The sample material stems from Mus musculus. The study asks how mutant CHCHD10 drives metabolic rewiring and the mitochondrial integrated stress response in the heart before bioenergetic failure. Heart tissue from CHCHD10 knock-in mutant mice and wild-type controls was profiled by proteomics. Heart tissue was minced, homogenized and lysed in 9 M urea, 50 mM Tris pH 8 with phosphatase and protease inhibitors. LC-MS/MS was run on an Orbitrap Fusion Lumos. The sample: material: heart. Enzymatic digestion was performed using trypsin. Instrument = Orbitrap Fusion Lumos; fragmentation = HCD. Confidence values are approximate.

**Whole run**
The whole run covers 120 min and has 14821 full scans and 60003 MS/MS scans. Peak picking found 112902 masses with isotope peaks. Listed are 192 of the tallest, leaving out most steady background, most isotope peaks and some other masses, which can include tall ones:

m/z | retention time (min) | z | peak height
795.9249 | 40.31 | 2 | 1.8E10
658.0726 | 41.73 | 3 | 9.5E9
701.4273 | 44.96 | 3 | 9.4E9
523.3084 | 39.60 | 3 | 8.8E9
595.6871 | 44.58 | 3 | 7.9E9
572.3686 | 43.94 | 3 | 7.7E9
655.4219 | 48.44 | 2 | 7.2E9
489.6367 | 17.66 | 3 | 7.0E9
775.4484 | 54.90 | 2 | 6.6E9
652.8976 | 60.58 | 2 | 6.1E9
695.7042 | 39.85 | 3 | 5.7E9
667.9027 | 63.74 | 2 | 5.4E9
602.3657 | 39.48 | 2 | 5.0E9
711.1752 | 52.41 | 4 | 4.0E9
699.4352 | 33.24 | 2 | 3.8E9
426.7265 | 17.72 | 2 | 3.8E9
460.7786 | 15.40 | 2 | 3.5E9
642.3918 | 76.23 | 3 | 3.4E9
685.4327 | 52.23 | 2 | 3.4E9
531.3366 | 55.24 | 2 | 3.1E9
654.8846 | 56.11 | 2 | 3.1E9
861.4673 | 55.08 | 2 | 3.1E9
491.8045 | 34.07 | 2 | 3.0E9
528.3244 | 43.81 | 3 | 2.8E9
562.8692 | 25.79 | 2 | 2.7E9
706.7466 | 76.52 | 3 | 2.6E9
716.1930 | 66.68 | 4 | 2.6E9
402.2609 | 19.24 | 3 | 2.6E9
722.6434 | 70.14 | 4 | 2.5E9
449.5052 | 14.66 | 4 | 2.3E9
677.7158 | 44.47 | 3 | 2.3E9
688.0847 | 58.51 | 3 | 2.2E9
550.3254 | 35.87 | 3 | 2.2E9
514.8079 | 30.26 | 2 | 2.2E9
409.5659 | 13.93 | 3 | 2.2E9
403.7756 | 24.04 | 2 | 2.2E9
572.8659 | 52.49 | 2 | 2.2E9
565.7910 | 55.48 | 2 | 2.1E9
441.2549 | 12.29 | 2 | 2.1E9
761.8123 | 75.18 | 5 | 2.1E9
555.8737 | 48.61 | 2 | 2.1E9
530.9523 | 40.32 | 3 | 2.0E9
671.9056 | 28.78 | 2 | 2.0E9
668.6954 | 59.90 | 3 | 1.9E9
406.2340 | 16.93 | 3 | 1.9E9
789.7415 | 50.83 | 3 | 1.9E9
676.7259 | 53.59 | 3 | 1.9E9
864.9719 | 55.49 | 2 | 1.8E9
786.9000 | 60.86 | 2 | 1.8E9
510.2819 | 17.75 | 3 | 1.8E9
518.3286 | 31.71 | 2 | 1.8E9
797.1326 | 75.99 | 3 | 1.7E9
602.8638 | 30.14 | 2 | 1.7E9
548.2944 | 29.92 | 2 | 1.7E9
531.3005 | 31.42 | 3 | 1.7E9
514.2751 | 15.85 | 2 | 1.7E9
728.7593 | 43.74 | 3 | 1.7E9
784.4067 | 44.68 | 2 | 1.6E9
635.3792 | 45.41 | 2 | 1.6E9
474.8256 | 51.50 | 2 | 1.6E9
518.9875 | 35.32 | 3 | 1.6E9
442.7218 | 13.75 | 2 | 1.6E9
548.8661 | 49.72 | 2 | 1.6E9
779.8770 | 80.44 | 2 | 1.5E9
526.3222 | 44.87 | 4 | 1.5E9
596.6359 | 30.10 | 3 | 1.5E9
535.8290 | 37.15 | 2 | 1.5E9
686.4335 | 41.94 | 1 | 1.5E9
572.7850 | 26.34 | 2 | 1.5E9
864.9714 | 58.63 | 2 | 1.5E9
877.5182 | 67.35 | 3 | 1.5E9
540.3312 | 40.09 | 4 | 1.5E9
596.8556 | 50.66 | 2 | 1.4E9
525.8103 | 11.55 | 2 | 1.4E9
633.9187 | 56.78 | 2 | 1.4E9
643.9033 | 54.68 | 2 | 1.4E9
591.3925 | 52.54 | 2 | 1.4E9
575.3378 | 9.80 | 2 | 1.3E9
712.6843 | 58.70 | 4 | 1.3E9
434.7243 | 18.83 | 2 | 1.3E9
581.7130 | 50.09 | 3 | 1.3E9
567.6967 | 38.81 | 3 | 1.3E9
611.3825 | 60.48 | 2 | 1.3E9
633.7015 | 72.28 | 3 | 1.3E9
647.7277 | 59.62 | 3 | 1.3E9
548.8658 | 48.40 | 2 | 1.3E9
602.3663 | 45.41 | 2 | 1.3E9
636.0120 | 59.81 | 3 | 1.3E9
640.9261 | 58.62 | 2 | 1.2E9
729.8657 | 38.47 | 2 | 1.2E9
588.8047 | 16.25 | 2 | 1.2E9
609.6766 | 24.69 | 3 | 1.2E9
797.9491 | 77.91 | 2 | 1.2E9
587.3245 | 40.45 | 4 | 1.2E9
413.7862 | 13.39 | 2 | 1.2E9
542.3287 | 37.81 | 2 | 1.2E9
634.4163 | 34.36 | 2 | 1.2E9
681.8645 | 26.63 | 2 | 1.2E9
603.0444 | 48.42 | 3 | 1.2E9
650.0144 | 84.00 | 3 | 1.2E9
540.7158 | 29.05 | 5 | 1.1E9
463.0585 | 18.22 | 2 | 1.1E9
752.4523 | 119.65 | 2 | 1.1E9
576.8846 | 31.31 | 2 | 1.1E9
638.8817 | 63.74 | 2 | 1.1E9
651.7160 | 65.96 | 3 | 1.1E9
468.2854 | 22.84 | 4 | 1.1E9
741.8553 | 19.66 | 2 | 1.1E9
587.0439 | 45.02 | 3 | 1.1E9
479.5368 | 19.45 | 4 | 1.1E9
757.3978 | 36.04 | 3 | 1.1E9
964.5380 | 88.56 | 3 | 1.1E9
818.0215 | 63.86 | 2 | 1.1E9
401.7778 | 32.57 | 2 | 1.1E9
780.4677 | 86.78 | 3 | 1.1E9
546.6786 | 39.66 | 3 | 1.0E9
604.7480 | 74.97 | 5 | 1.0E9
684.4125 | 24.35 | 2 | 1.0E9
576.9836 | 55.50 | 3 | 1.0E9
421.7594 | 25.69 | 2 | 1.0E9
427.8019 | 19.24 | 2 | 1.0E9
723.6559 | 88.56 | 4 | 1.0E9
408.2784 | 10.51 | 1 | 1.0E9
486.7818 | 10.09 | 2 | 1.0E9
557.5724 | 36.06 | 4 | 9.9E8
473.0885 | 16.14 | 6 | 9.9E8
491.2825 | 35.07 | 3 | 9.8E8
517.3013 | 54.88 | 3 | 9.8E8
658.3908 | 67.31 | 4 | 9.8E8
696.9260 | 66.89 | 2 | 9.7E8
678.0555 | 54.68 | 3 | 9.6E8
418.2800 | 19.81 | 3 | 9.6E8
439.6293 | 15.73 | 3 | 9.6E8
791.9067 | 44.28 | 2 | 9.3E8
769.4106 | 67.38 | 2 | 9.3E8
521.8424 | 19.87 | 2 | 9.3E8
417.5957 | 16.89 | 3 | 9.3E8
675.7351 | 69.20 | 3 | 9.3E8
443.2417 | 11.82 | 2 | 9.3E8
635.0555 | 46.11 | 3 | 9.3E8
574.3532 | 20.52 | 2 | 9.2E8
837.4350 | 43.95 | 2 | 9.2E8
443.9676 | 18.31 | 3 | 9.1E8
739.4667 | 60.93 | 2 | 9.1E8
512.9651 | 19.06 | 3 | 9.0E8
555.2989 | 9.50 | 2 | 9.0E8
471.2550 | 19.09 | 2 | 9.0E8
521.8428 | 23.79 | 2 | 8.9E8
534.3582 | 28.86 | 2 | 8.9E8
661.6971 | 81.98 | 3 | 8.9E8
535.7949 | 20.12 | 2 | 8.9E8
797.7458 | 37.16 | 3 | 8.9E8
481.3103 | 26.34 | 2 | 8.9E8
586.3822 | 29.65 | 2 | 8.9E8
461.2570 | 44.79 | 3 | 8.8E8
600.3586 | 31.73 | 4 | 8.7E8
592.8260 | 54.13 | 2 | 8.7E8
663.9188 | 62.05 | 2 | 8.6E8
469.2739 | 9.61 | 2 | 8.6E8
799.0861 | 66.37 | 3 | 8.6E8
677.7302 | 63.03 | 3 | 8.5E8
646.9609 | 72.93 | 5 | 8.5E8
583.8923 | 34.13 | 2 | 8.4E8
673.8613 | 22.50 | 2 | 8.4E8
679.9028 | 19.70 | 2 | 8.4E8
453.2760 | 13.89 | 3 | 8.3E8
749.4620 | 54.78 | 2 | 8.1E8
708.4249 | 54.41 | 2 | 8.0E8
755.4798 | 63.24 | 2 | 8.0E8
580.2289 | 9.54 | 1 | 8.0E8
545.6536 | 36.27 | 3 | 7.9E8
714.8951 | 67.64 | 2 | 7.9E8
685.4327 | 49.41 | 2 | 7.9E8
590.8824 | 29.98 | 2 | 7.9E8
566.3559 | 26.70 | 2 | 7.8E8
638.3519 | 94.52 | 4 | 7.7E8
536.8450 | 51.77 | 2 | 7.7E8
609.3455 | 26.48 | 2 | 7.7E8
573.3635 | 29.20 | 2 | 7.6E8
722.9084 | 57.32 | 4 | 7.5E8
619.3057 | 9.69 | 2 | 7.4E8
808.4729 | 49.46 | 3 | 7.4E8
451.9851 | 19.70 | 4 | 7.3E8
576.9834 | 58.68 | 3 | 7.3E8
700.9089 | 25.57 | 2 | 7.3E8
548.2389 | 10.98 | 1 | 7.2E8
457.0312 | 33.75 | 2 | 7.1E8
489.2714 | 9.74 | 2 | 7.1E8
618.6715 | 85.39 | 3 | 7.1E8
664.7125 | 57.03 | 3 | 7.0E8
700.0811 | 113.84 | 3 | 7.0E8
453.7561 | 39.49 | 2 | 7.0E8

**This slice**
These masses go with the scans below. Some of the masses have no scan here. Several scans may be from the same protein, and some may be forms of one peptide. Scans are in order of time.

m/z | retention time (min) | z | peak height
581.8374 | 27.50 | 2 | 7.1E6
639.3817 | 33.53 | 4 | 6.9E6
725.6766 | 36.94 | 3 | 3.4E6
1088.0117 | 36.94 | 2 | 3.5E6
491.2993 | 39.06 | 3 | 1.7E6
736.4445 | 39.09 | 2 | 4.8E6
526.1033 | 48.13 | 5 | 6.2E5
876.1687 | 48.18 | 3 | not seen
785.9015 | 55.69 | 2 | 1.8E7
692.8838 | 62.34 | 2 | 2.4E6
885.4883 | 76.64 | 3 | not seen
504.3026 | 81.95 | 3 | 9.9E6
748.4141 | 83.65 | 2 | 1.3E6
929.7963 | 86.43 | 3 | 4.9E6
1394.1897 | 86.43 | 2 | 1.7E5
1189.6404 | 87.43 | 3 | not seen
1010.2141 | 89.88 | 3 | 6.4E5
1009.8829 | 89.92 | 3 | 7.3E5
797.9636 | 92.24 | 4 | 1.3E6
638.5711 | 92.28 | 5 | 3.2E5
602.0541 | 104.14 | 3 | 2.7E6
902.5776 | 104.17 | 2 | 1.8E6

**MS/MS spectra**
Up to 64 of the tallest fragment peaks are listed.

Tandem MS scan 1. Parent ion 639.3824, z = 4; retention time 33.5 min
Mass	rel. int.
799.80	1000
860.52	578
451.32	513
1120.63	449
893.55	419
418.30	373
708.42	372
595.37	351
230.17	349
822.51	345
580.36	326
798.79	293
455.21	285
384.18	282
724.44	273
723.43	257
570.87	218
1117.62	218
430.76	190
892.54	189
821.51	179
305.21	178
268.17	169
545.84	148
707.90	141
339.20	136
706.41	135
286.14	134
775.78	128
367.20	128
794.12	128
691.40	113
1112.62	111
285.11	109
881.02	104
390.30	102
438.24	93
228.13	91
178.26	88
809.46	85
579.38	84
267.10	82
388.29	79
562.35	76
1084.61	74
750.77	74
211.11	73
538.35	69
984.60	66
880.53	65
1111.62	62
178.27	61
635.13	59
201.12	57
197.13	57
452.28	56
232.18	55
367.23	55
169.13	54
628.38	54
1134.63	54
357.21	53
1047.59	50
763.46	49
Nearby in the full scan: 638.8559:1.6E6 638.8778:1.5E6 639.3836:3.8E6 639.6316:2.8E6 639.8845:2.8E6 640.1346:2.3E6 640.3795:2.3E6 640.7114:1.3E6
Best match: (+304.21)-FADTQK(+304.21)DK(+304.21)EQK(+304.21) (confidence 0.90)
Ion assignments: 451.32 (y1), 708.42 (y3), 570.87 (y4++), 305.21 (whole tag), 707.90 (b7++), 691.40 (y3-NH3), 579.38 (y2), 562.35 (y2-NH3), 635.13 (prec-NH3++++), 452.28 (b1), 628.38 (y5++)

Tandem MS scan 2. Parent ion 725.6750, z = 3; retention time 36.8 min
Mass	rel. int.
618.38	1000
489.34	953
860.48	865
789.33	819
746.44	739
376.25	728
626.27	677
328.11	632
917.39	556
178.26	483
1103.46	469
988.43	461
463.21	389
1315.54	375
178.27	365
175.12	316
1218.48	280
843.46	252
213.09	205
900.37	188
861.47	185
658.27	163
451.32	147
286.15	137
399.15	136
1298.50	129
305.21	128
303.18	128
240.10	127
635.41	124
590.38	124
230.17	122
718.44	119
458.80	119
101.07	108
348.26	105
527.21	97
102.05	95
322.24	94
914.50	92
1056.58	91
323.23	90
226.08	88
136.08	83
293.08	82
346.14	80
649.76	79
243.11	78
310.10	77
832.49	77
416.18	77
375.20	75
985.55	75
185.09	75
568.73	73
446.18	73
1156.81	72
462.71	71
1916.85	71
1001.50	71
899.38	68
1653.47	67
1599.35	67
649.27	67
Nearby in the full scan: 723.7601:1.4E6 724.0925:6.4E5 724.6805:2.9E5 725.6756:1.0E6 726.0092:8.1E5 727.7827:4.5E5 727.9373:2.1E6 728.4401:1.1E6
Best match: (+304.21)-ALEQNPDDAQYYC(+57.02)QR (confidence 0.99)
Ion assignments: 618.38 (b3), 489.34 (b2), 860.48 (b5), 789.33 (y5), 746.44 (b4), 376.25 (b1), 626.27 (y4), 328.11 (int PDD), 917.39 (y6), 1103.46 (y8), 988.43 (y7), 463.21 (y3), 1315.54 (y10), 175.12 (y1), 1218.48 (y9), 843.46 (b5-NH3), 213.09 (int PD), 658.27 (y10++), 286.15 (y2-NH3), 399.15 (int PDDA), 1298.50 (y10-NH3), 305.21 (whole tag), 303.18 (y2), 590.38 (a3), 718.44 (a4), 101.07 (Imm-Q), 348.26 (a1), 527.21 (int PDDAQ), 102.05 (Imm-E), 136.08 (Imm-Y), 649.76 (y10-NH3++), 243.11 (int QN), 832.49 (a5), 185.09 (int PD-CO), 446.18 (y3-NH3), 649.27 (y10-H2O++)

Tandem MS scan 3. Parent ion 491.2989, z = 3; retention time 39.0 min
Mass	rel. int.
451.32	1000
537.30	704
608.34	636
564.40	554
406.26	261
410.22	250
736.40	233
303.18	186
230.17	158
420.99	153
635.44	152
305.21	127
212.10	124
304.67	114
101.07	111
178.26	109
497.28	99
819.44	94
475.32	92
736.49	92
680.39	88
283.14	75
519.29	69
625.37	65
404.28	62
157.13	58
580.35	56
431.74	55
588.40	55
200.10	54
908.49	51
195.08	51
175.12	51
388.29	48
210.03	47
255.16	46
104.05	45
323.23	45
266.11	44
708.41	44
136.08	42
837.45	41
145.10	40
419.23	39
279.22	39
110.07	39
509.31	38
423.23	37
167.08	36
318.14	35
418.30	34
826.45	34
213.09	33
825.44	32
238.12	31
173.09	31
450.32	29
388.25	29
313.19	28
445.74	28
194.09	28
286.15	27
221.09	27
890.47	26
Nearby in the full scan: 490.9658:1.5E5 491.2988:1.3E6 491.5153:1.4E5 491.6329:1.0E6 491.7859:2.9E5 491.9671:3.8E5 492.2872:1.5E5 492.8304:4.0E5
Best match: (+304.21)-TMAQTAIK(+304.21) (confidence 0.99)
Ion assignments: 451.32 (y1), 537.30 (b2), 608.34 (b3), 564.40 (y2), 406.26 (b1), 736.40 (b4), 635.44 (y3), 305.21 (whole tag), 101.07 (Imm-Q), 819.44 (b5-H2O), 736.49 (y4), 519.29 (b2-H2O), 580.35 (a3), 200.10 (int AQ), 908.49 (b6), 104.05 (Imm-M), 708.41 (a4), 837.45 (b5), 145.10 (int TA-CO), 509.31 (a2), 173.09 (int TA), 890.47 (b6-H2O)

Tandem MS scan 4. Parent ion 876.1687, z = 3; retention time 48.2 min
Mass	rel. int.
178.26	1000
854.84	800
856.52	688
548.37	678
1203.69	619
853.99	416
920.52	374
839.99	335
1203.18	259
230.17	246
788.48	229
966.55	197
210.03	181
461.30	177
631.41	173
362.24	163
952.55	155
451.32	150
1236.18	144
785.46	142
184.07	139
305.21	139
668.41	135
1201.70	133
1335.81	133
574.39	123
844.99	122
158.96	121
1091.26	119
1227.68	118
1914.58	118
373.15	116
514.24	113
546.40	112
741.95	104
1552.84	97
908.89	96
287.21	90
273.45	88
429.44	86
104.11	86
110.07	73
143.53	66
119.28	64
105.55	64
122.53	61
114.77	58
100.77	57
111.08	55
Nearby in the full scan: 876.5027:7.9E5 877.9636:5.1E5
Best match: (+304.21)-GVIVDK(+304.21)DFSHPQM(+15.99)PK(+304.21) (confidence 0.99)
Ion assignments: 854.84 (prec-CH4SO+++), 856.52 (y5-CH4SO), 548.37 (y2), 853.99 (b10++), 920.52 (y5), 788.48 (b5), 966.55 (b12++), 461.30 (b2), 631.41 (y3-CH4SO), 362.24 (b1), 451.32 (y1), 785.46 (b9++), 305.21 (whole tag), 668.41 (b7++), 1335.81 (b7), 574.39 (b3), 844.99 (b10-H2O++), 1227.68 (y8-CH4SO), 373.15 (int PQM(+15.99)), 741.95 (b8++), 110.07 (Imm-H)

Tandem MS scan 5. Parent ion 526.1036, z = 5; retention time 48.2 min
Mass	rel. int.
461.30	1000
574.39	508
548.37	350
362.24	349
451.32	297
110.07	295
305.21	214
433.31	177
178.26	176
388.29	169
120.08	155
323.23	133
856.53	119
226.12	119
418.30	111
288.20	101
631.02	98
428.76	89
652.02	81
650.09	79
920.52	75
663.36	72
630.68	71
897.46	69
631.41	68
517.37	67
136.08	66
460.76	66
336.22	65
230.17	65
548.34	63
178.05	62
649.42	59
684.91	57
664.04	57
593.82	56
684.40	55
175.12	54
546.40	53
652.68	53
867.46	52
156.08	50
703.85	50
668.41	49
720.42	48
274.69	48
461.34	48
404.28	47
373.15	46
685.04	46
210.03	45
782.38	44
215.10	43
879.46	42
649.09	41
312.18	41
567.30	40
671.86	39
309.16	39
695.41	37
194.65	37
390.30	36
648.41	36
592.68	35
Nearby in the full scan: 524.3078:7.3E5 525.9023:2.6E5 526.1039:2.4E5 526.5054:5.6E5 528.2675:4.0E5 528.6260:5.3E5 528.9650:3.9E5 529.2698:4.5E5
The same neutral mass as scan 4, in a different charge state and at about the same time. Recurring here: scan 4's b1, b2, b3, b7++, y1, y2 and y5.
Best match: (+304.21)-GVIVDK(+304.21)DFSHPQM(+15.99)PK(+304.21) (confidence 0.99)
Ion assignments: 461.30 (b2), 574.39 (b3), 548.37 (y2), 362.24 (b1), 451.32 (y1), 110.07 (Imm-H), 305.21 (whole tag), 433.31 (a2), 120.08 (Imm-F), 226.12 (int PQ), 428.76 (y5-CH4SO++), 652.02 (y11+++), 920.52 (y5), 663.36 (int DK(+304.21)D), 631.41 (y3-CH4SO), 460.76 (y5++), 548.34 (int DK(+304.21)), 546.40 (a3), 703.85 (y9++), 668.41 (b7++), 274.69 (y2++), 373.15 (int PQM(+15.99)), 685.04 (y12+++), 215.10 (int VD), 671.86 (y9-CH4SO++), 695.41 (y3)

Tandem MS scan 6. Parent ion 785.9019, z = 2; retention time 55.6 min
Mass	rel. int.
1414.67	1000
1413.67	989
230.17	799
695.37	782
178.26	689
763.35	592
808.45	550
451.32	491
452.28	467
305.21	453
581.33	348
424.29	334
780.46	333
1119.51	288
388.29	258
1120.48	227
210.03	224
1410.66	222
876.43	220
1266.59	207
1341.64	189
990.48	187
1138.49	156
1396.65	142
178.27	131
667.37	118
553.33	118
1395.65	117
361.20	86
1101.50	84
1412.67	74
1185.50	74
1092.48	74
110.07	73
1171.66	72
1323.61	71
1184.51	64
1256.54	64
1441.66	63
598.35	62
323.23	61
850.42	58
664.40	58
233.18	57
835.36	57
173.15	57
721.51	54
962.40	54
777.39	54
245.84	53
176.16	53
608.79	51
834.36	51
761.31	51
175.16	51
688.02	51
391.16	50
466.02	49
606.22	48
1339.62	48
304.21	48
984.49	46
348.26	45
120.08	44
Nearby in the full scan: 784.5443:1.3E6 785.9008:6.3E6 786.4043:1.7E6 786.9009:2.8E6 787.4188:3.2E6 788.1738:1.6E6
Best match: no peptide assigned

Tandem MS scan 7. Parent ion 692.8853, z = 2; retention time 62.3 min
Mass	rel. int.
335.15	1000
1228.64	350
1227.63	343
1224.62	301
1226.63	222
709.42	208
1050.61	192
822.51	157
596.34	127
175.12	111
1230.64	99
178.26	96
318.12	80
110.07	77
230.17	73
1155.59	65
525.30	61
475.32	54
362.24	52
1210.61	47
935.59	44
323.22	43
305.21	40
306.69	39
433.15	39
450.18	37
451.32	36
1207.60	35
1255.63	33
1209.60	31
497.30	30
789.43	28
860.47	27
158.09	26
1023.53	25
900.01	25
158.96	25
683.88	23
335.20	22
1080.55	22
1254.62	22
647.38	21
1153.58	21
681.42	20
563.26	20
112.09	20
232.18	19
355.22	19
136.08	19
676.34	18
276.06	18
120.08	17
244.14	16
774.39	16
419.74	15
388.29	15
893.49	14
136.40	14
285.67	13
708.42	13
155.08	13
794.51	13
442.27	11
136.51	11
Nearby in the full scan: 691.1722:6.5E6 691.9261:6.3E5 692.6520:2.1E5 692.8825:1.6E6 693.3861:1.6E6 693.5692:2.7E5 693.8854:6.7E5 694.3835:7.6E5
Best match: (+304.21)-GYALLIDC(+57.02)R (confidence 0.99)
Ion assignments: 335.15 (y2), 709.42 (b4), 1050.61 (b7), 822.51 (b5), 596.34 (b3), 175.12 (y1), 318.12 (y2-NH3), 525.30 (b2), 362.24 (b1), 935.59 (b6), 305.21 (whole tag), 433.15 (y3-NH3), 450.18 (y3), 497.30 (a2), 789.43 (y6), 860.47 (y7), 158.09 (y1-NH3), 1023.53 (y8), 683.88 (prec-H2O++), 681.42 (a4), 563.26 (y4), 112.09 (Imm-R-NH3), 136.08 (Imm-Y), 676.34 (y5), 276.06 (int DC(+57.02)), 794.51 (a5)

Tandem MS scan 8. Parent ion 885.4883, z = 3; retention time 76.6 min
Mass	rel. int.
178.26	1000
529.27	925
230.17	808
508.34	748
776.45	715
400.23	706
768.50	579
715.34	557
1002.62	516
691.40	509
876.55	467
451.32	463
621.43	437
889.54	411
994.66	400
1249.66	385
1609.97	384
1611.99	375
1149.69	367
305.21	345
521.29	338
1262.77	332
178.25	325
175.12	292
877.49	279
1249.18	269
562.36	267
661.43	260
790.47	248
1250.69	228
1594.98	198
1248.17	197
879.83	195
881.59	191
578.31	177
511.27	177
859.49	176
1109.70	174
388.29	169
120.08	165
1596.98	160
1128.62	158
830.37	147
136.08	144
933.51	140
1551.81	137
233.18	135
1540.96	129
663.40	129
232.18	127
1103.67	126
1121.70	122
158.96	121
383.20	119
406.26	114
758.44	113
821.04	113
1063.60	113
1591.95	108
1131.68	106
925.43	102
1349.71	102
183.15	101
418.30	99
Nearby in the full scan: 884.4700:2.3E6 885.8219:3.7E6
Best match: (+304.21)-TDGLVSLLTTSK(+304.21)DADEPQR (confidence 0.99)
Ion assignments: 529.27 (y4), 400.23 (y3), 715.34 (y6), 691.40 (b4), 305.21 (whole tag), 521.29 (b2), 175.12 (y1), 877.49 (b6), 790.47 (b5), 879.83 (prec-NH3+++), 578.31 (b3), 511.27 (y4-H2O), 859.49 (b6-H2O), 830.37 (y7), 1551.81 (y11), 663.40 (a4), 1103.67 (b8), 383.20 (y3-NH3), 406.26 (b1), 1063.60 (b15++), 1349.71 (y9)

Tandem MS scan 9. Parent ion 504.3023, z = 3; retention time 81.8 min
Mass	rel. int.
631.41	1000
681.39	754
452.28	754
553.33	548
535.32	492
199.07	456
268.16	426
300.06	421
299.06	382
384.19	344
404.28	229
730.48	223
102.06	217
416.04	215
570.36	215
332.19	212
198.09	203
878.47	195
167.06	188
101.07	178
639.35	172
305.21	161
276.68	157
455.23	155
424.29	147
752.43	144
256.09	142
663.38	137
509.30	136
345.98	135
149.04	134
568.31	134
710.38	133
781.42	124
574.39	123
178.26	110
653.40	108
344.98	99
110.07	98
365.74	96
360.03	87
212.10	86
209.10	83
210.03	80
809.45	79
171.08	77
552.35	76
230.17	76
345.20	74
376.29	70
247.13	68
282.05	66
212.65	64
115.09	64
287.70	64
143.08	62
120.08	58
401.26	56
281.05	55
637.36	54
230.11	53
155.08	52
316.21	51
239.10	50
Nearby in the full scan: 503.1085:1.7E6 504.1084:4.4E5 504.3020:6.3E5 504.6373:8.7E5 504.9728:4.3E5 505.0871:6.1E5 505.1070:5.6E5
Best match: (+304.21)-LRQQQLQHR (confidence 0.40); (+304.21)-LRQQQIQHR (confidence 0.40)
Mass alone cannot separate the I and L versions.
Ion assignments under the best match: 681.39 (y5), 553.33 (y4), 535.32 (y4-H2O), 101.07 (Imm-Q), 110.07 (Imm-H), 809.45 (y6)

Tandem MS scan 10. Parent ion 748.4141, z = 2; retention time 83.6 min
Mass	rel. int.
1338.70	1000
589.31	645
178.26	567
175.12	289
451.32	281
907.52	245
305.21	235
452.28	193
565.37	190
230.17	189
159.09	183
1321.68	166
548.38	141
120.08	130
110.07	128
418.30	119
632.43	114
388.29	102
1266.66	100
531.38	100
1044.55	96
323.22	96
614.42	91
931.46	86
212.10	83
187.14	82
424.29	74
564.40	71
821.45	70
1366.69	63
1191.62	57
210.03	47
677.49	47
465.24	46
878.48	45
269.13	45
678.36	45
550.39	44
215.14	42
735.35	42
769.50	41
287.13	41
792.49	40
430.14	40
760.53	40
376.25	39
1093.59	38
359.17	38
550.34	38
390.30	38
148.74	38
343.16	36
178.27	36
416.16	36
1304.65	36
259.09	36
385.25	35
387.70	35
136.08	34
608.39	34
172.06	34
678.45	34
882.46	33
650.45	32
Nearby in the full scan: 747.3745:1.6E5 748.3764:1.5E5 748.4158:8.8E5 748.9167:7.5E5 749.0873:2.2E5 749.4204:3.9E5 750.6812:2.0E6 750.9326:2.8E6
Best match: (+304.21)-FIINDWVER (confidence 0.99)
Ion assignments: 589.31 (y4), 175.12 (y1), 907.52 (b5), 305.21 (whole tag), 452.28 (b1), 565.37 (b2), 159.09 (Imm-W), 120.08 (Imm-F), 1044.55 (y8), 931.46 (y7), 424.29 (a1), 287.13 (y2-NH3), 792.49 (b4), 1093.59 (b6), 343.16 (int IND), 416.16 (int NDW), 678.45 (b3), 650.45 (a3)

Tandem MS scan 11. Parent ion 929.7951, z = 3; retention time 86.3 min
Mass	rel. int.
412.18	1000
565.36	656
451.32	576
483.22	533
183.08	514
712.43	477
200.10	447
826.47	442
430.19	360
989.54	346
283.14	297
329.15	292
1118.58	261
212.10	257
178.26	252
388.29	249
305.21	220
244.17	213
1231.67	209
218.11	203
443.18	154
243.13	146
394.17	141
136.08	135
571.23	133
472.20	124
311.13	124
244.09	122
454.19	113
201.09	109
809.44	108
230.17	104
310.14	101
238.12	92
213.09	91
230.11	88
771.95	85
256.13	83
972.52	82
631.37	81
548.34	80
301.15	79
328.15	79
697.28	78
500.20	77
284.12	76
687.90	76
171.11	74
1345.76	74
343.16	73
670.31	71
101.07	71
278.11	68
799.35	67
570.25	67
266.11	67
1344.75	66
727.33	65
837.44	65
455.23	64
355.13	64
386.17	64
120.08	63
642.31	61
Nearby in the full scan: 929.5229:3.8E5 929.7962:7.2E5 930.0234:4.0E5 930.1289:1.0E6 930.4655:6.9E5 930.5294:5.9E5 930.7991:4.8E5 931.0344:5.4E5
Best match: (+42.01)-SAQTASGPTEDQVEILEYNFNK(+304.21) (confidence 0.99)
Ion assignments: 412.18 (b4-H2O), 565.36 (y2), 451.32 (y1), 483.22 (b5-H2O), 183.08 (b2-H2O), 712.43 (y3), 200.10 (int AQ), 826.47 (y4), 430.19 (b4), 989.54 (y5), 329.15 (b3), 1118.58 (y6), 212.10 (int QT-H2O), 305.21 (whole tag), 1231.67 (y7), 443.18 (int PTED), 243.13 (int EI), 136.08 (Imm-Y), 571.23 (b6-NH3), 472.20 (int EDQV), 311.13 (b3-H2O), 244.09 (int DQ), 201.09 (b2), 809.44 (y4-NH3), 310.14 (int PTE-H2O), 238.12 (int GPT-H2O), 230.11 (int QT), 256.13 (int GPT), 972.52 (y5-NH3), 548.34 (y2-NH3), 301.15 (a3), 328.15 (int PTE), 1345.76 (y8 isotope), 343.16 (int DQV), 670.31 (int PTEDQV), 101.07 (Imm-Q), 278.11 (int YN), 570.25 (b6-H2O), 1344.75 (y8), 120.08 (Imm-F)

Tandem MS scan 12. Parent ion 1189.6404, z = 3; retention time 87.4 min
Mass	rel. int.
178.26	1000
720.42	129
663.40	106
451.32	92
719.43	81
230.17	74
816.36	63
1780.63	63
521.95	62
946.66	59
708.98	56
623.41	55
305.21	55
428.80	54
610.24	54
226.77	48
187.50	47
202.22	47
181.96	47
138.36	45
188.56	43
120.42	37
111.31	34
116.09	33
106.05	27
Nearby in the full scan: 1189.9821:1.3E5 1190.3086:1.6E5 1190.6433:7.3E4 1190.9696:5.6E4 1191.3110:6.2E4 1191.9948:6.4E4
Best match: unknown

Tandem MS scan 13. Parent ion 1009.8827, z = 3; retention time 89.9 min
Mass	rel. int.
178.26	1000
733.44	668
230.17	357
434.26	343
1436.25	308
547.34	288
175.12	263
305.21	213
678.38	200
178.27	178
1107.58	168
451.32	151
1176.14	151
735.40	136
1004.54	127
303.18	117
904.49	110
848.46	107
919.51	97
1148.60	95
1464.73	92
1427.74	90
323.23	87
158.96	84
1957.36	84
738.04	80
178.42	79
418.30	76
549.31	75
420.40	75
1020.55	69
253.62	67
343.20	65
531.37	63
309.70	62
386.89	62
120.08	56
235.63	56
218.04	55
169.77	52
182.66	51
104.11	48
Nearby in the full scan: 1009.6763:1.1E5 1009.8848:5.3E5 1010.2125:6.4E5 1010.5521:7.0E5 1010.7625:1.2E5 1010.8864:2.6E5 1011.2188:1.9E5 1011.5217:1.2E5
Best match: (+304.21)-ELMGPWNK(+304.21)NEISTADAIFVQR (confidence 0.99)
Ion assignments: 733.44 (y6), 434.26 (b1), 547.34 (b2), 175.12 (y1), 305.21 (whole tag), 678.38 (b3), 1107.58 (y10), 735.40 (b4), 1004.54 (b12++), 303.18 (y2), 904.49 (b10++), 848.46 (y7), 919.51 (y8), 549.31 (y4), 1020.55 (y9), 120.08 (Imm-F)

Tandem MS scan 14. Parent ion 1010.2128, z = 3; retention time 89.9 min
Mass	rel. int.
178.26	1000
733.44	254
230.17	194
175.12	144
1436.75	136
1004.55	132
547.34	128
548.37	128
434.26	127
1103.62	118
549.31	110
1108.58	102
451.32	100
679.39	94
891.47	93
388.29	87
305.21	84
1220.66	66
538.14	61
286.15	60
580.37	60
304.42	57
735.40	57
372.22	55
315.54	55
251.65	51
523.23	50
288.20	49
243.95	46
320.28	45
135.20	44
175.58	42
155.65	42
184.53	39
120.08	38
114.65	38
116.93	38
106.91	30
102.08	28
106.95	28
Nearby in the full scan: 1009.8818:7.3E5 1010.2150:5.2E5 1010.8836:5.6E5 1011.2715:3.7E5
Best match: (+304.21)-ELMGPWNK(+304.21)NEISTADAIFVQR at M+1 (confidence 0.80); (+304.21)-ELMGPWN(+0.98)K(+304.21)NEISTADAIFVQR (confidence 0.05)
A deamidated peptide is hard to tell from a heavier isotope of the unmodified one.
Ion assignments under the best match: 733.44 (y6), 175.12 (y1), 1004.55 (b12++), 547.34 (b2), 434.26 (b1), 549.31 (y4), 305.21 (whole tag), 1220.66 (y11), 286.15 (y2-NH3), 735.40 (b4), 120.08 (Imm-F)

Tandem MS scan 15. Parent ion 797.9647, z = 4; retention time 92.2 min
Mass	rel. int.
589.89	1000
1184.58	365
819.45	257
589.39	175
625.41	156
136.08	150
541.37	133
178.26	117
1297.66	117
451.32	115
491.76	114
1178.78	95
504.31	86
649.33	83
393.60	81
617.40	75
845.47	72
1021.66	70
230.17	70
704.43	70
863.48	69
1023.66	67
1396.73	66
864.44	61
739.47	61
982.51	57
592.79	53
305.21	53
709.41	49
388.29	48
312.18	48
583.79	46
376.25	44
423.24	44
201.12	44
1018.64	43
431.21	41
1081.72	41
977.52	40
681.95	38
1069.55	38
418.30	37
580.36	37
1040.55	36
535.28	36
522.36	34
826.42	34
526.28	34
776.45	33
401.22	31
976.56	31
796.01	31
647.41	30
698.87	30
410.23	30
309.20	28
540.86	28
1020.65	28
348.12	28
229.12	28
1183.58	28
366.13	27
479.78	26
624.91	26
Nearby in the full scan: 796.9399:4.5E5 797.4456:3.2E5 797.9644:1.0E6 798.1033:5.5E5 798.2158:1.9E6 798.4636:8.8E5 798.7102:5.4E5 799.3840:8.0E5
Best match: (+304.21)-AQLSDYSDIVTTLDLAPPTK(+304.21)K(+304.21) (confidence 0.99)
Ion assignments: 589.89 (y5++), 1184.58 (b8), 819.45 (b5), 625.41 (y6++), 136.08 (Imm-Y), 541.37 (y4++), 1297.66 (b9), 451.32 (y1), 1178.78 (y5), 504.31 (b2), 393.60 (y5+++), 617.40 (b3), 704.43 (b4), 1396.73 (b10), 739.47 (y8++), 982.51 (b6), 305.21 (whole tag), 376.25 (b1), 201.12 (int LS), 431.21 (int TTLD), 1081.72 (y4), 681.95 (y7++), 1069.55 (b7), 796.01 (y9++), 348.12 (int SDY-H2O), 229.12 (int DI), 366.13 (int SDY)

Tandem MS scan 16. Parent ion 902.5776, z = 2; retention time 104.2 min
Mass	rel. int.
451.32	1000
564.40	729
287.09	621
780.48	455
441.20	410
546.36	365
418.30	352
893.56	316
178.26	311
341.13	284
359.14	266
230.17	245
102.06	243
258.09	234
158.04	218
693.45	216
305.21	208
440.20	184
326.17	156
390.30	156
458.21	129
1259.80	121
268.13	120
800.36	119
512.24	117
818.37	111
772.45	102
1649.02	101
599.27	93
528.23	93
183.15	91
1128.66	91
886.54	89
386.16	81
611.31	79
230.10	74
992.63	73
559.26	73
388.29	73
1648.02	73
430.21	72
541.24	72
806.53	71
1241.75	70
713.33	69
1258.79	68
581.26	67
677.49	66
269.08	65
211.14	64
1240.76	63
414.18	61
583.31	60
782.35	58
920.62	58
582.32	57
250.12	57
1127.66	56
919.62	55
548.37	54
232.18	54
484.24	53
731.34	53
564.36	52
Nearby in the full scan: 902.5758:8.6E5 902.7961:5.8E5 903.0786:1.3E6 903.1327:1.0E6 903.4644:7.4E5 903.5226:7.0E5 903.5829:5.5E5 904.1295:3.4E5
Best match: (+304.21)-IQPEILELIK(+304.21) (confidence 0.99)
Ion assignments: 451.32 (y1), 564.40 (y2), 546.36 (b2), 418.30 (b1), 893.56 (prec-H2O++), 102.06 (Imm-E), 305.21 (whole tag), 390.30 (a1), 772.45 (b4), 806.53 (y4), 1241.75 (b8 isotope), 1258.79 (y8), 677.49 (y3), 1240.76 (b8), 920.62 (y5 isotope), 582.32 (int PEILE), 1127.66 (b7), 919.62 (y5)

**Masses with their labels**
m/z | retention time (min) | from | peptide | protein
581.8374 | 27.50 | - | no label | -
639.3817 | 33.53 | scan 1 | (+304.21)-FADTQK(+304.21)DK(+304.21)EQK(+304.21) | Celf1
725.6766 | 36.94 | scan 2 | (+304.21)-ALEQNPDDAQYYC(+57.02)QR | Sugt1
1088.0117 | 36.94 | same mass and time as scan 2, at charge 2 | (+304.21)-ALEQNPDDAQYYC(+57.02)QR | Sugt1
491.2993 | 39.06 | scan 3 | (+304.21)-TMAQTAIK(+304.21) | Celf1
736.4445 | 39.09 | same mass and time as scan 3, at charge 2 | (+304.21)-TMAQTAIK(+304.21) | Celf1
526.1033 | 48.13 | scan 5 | (+304.21)-GVIVDK(+304.21)DFSHPQM(+15.99)PK(+304.21) | Cct5
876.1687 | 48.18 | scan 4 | (+304.21)-GVIVDK(+304.21)DFSHPQM(+15.99)PK(+304.21) | Cct5
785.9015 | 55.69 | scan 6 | no label | -
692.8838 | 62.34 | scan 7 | (+304.21)-GYALLIDC(+57.02)R | Galk1
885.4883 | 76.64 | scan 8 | (+304.21)-TDGLVSLLTTSK(+304.21)DADEPQR | Galk1
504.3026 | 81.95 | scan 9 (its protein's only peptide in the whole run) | (+304.21)-LRQQQLQHR (only a guess) | Ep300 (or a close relative), if the peptide is right (rests on one peptide)
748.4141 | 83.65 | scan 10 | (+304.21)-FIINDWVER | Serpine1
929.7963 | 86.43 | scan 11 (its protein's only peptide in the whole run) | (+42.01)-SAQTASGPTEDQVEILEYNFNK(+304.21) | Hopx (rests on one peptide)
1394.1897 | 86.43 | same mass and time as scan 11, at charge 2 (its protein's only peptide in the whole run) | (+42.01)-SAQTASGPTEDQVEILEYNFNK(+304.21) | Hopx (rests on one peptide)
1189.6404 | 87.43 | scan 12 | no label | -
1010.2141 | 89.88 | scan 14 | (+304.21)-ELMGPWNK(+304.21)NEISTADAIFVQR at M+1 (uncertain) | Serpine1
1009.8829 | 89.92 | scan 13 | (+304.21)-ELMGPWNK(+304.21)NEISTADAIFVQR | Serpine1
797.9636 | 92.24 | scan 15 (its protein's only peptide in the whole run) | (+304.21)-AQLSDYSDIVTTLDLAPPTK(+304.21)K(+304.21) | Rad21 (rests on one peptide)
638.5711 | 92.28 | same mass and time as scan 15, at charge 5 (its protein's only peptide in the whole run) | (+304.21)-AQLSDYSDIVTTLDLAPPTK(+304.21)K(+304.21) | Rad21 (rests on one peptide)
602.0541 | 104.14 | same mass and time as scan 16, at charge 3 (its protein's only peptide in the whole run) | (+304.21)-IQPEILELIK(+304.21) | Elmo1 (or a close relative) (rests on one peptide)
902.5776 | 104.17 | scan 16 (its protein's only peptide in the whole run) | (+304.21)-IQPEILELIK(+304.21) | Elmo1 (or a close relative) (rests on one peptide)

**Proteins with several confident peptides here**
- Scans 1 and 3: 2 peptides of CUGBP Elav-like family member 1 (Celf1, P28659). These scans cover residues 159-166 and 185-195 of its 486 residues.
- Scans 7 and 8: 2 peptides of Galactokinase (Galk1, Q9R0N0). These scans cover residues 69-87 and 196-204 of its 392 residues.
- Scans 10, 13 and 14: 2 peptides of Plasminogen activator inhibitor 1 (Serpine1, P22777). These scans cover residues 104-124 and 157-165 of its 402 residues.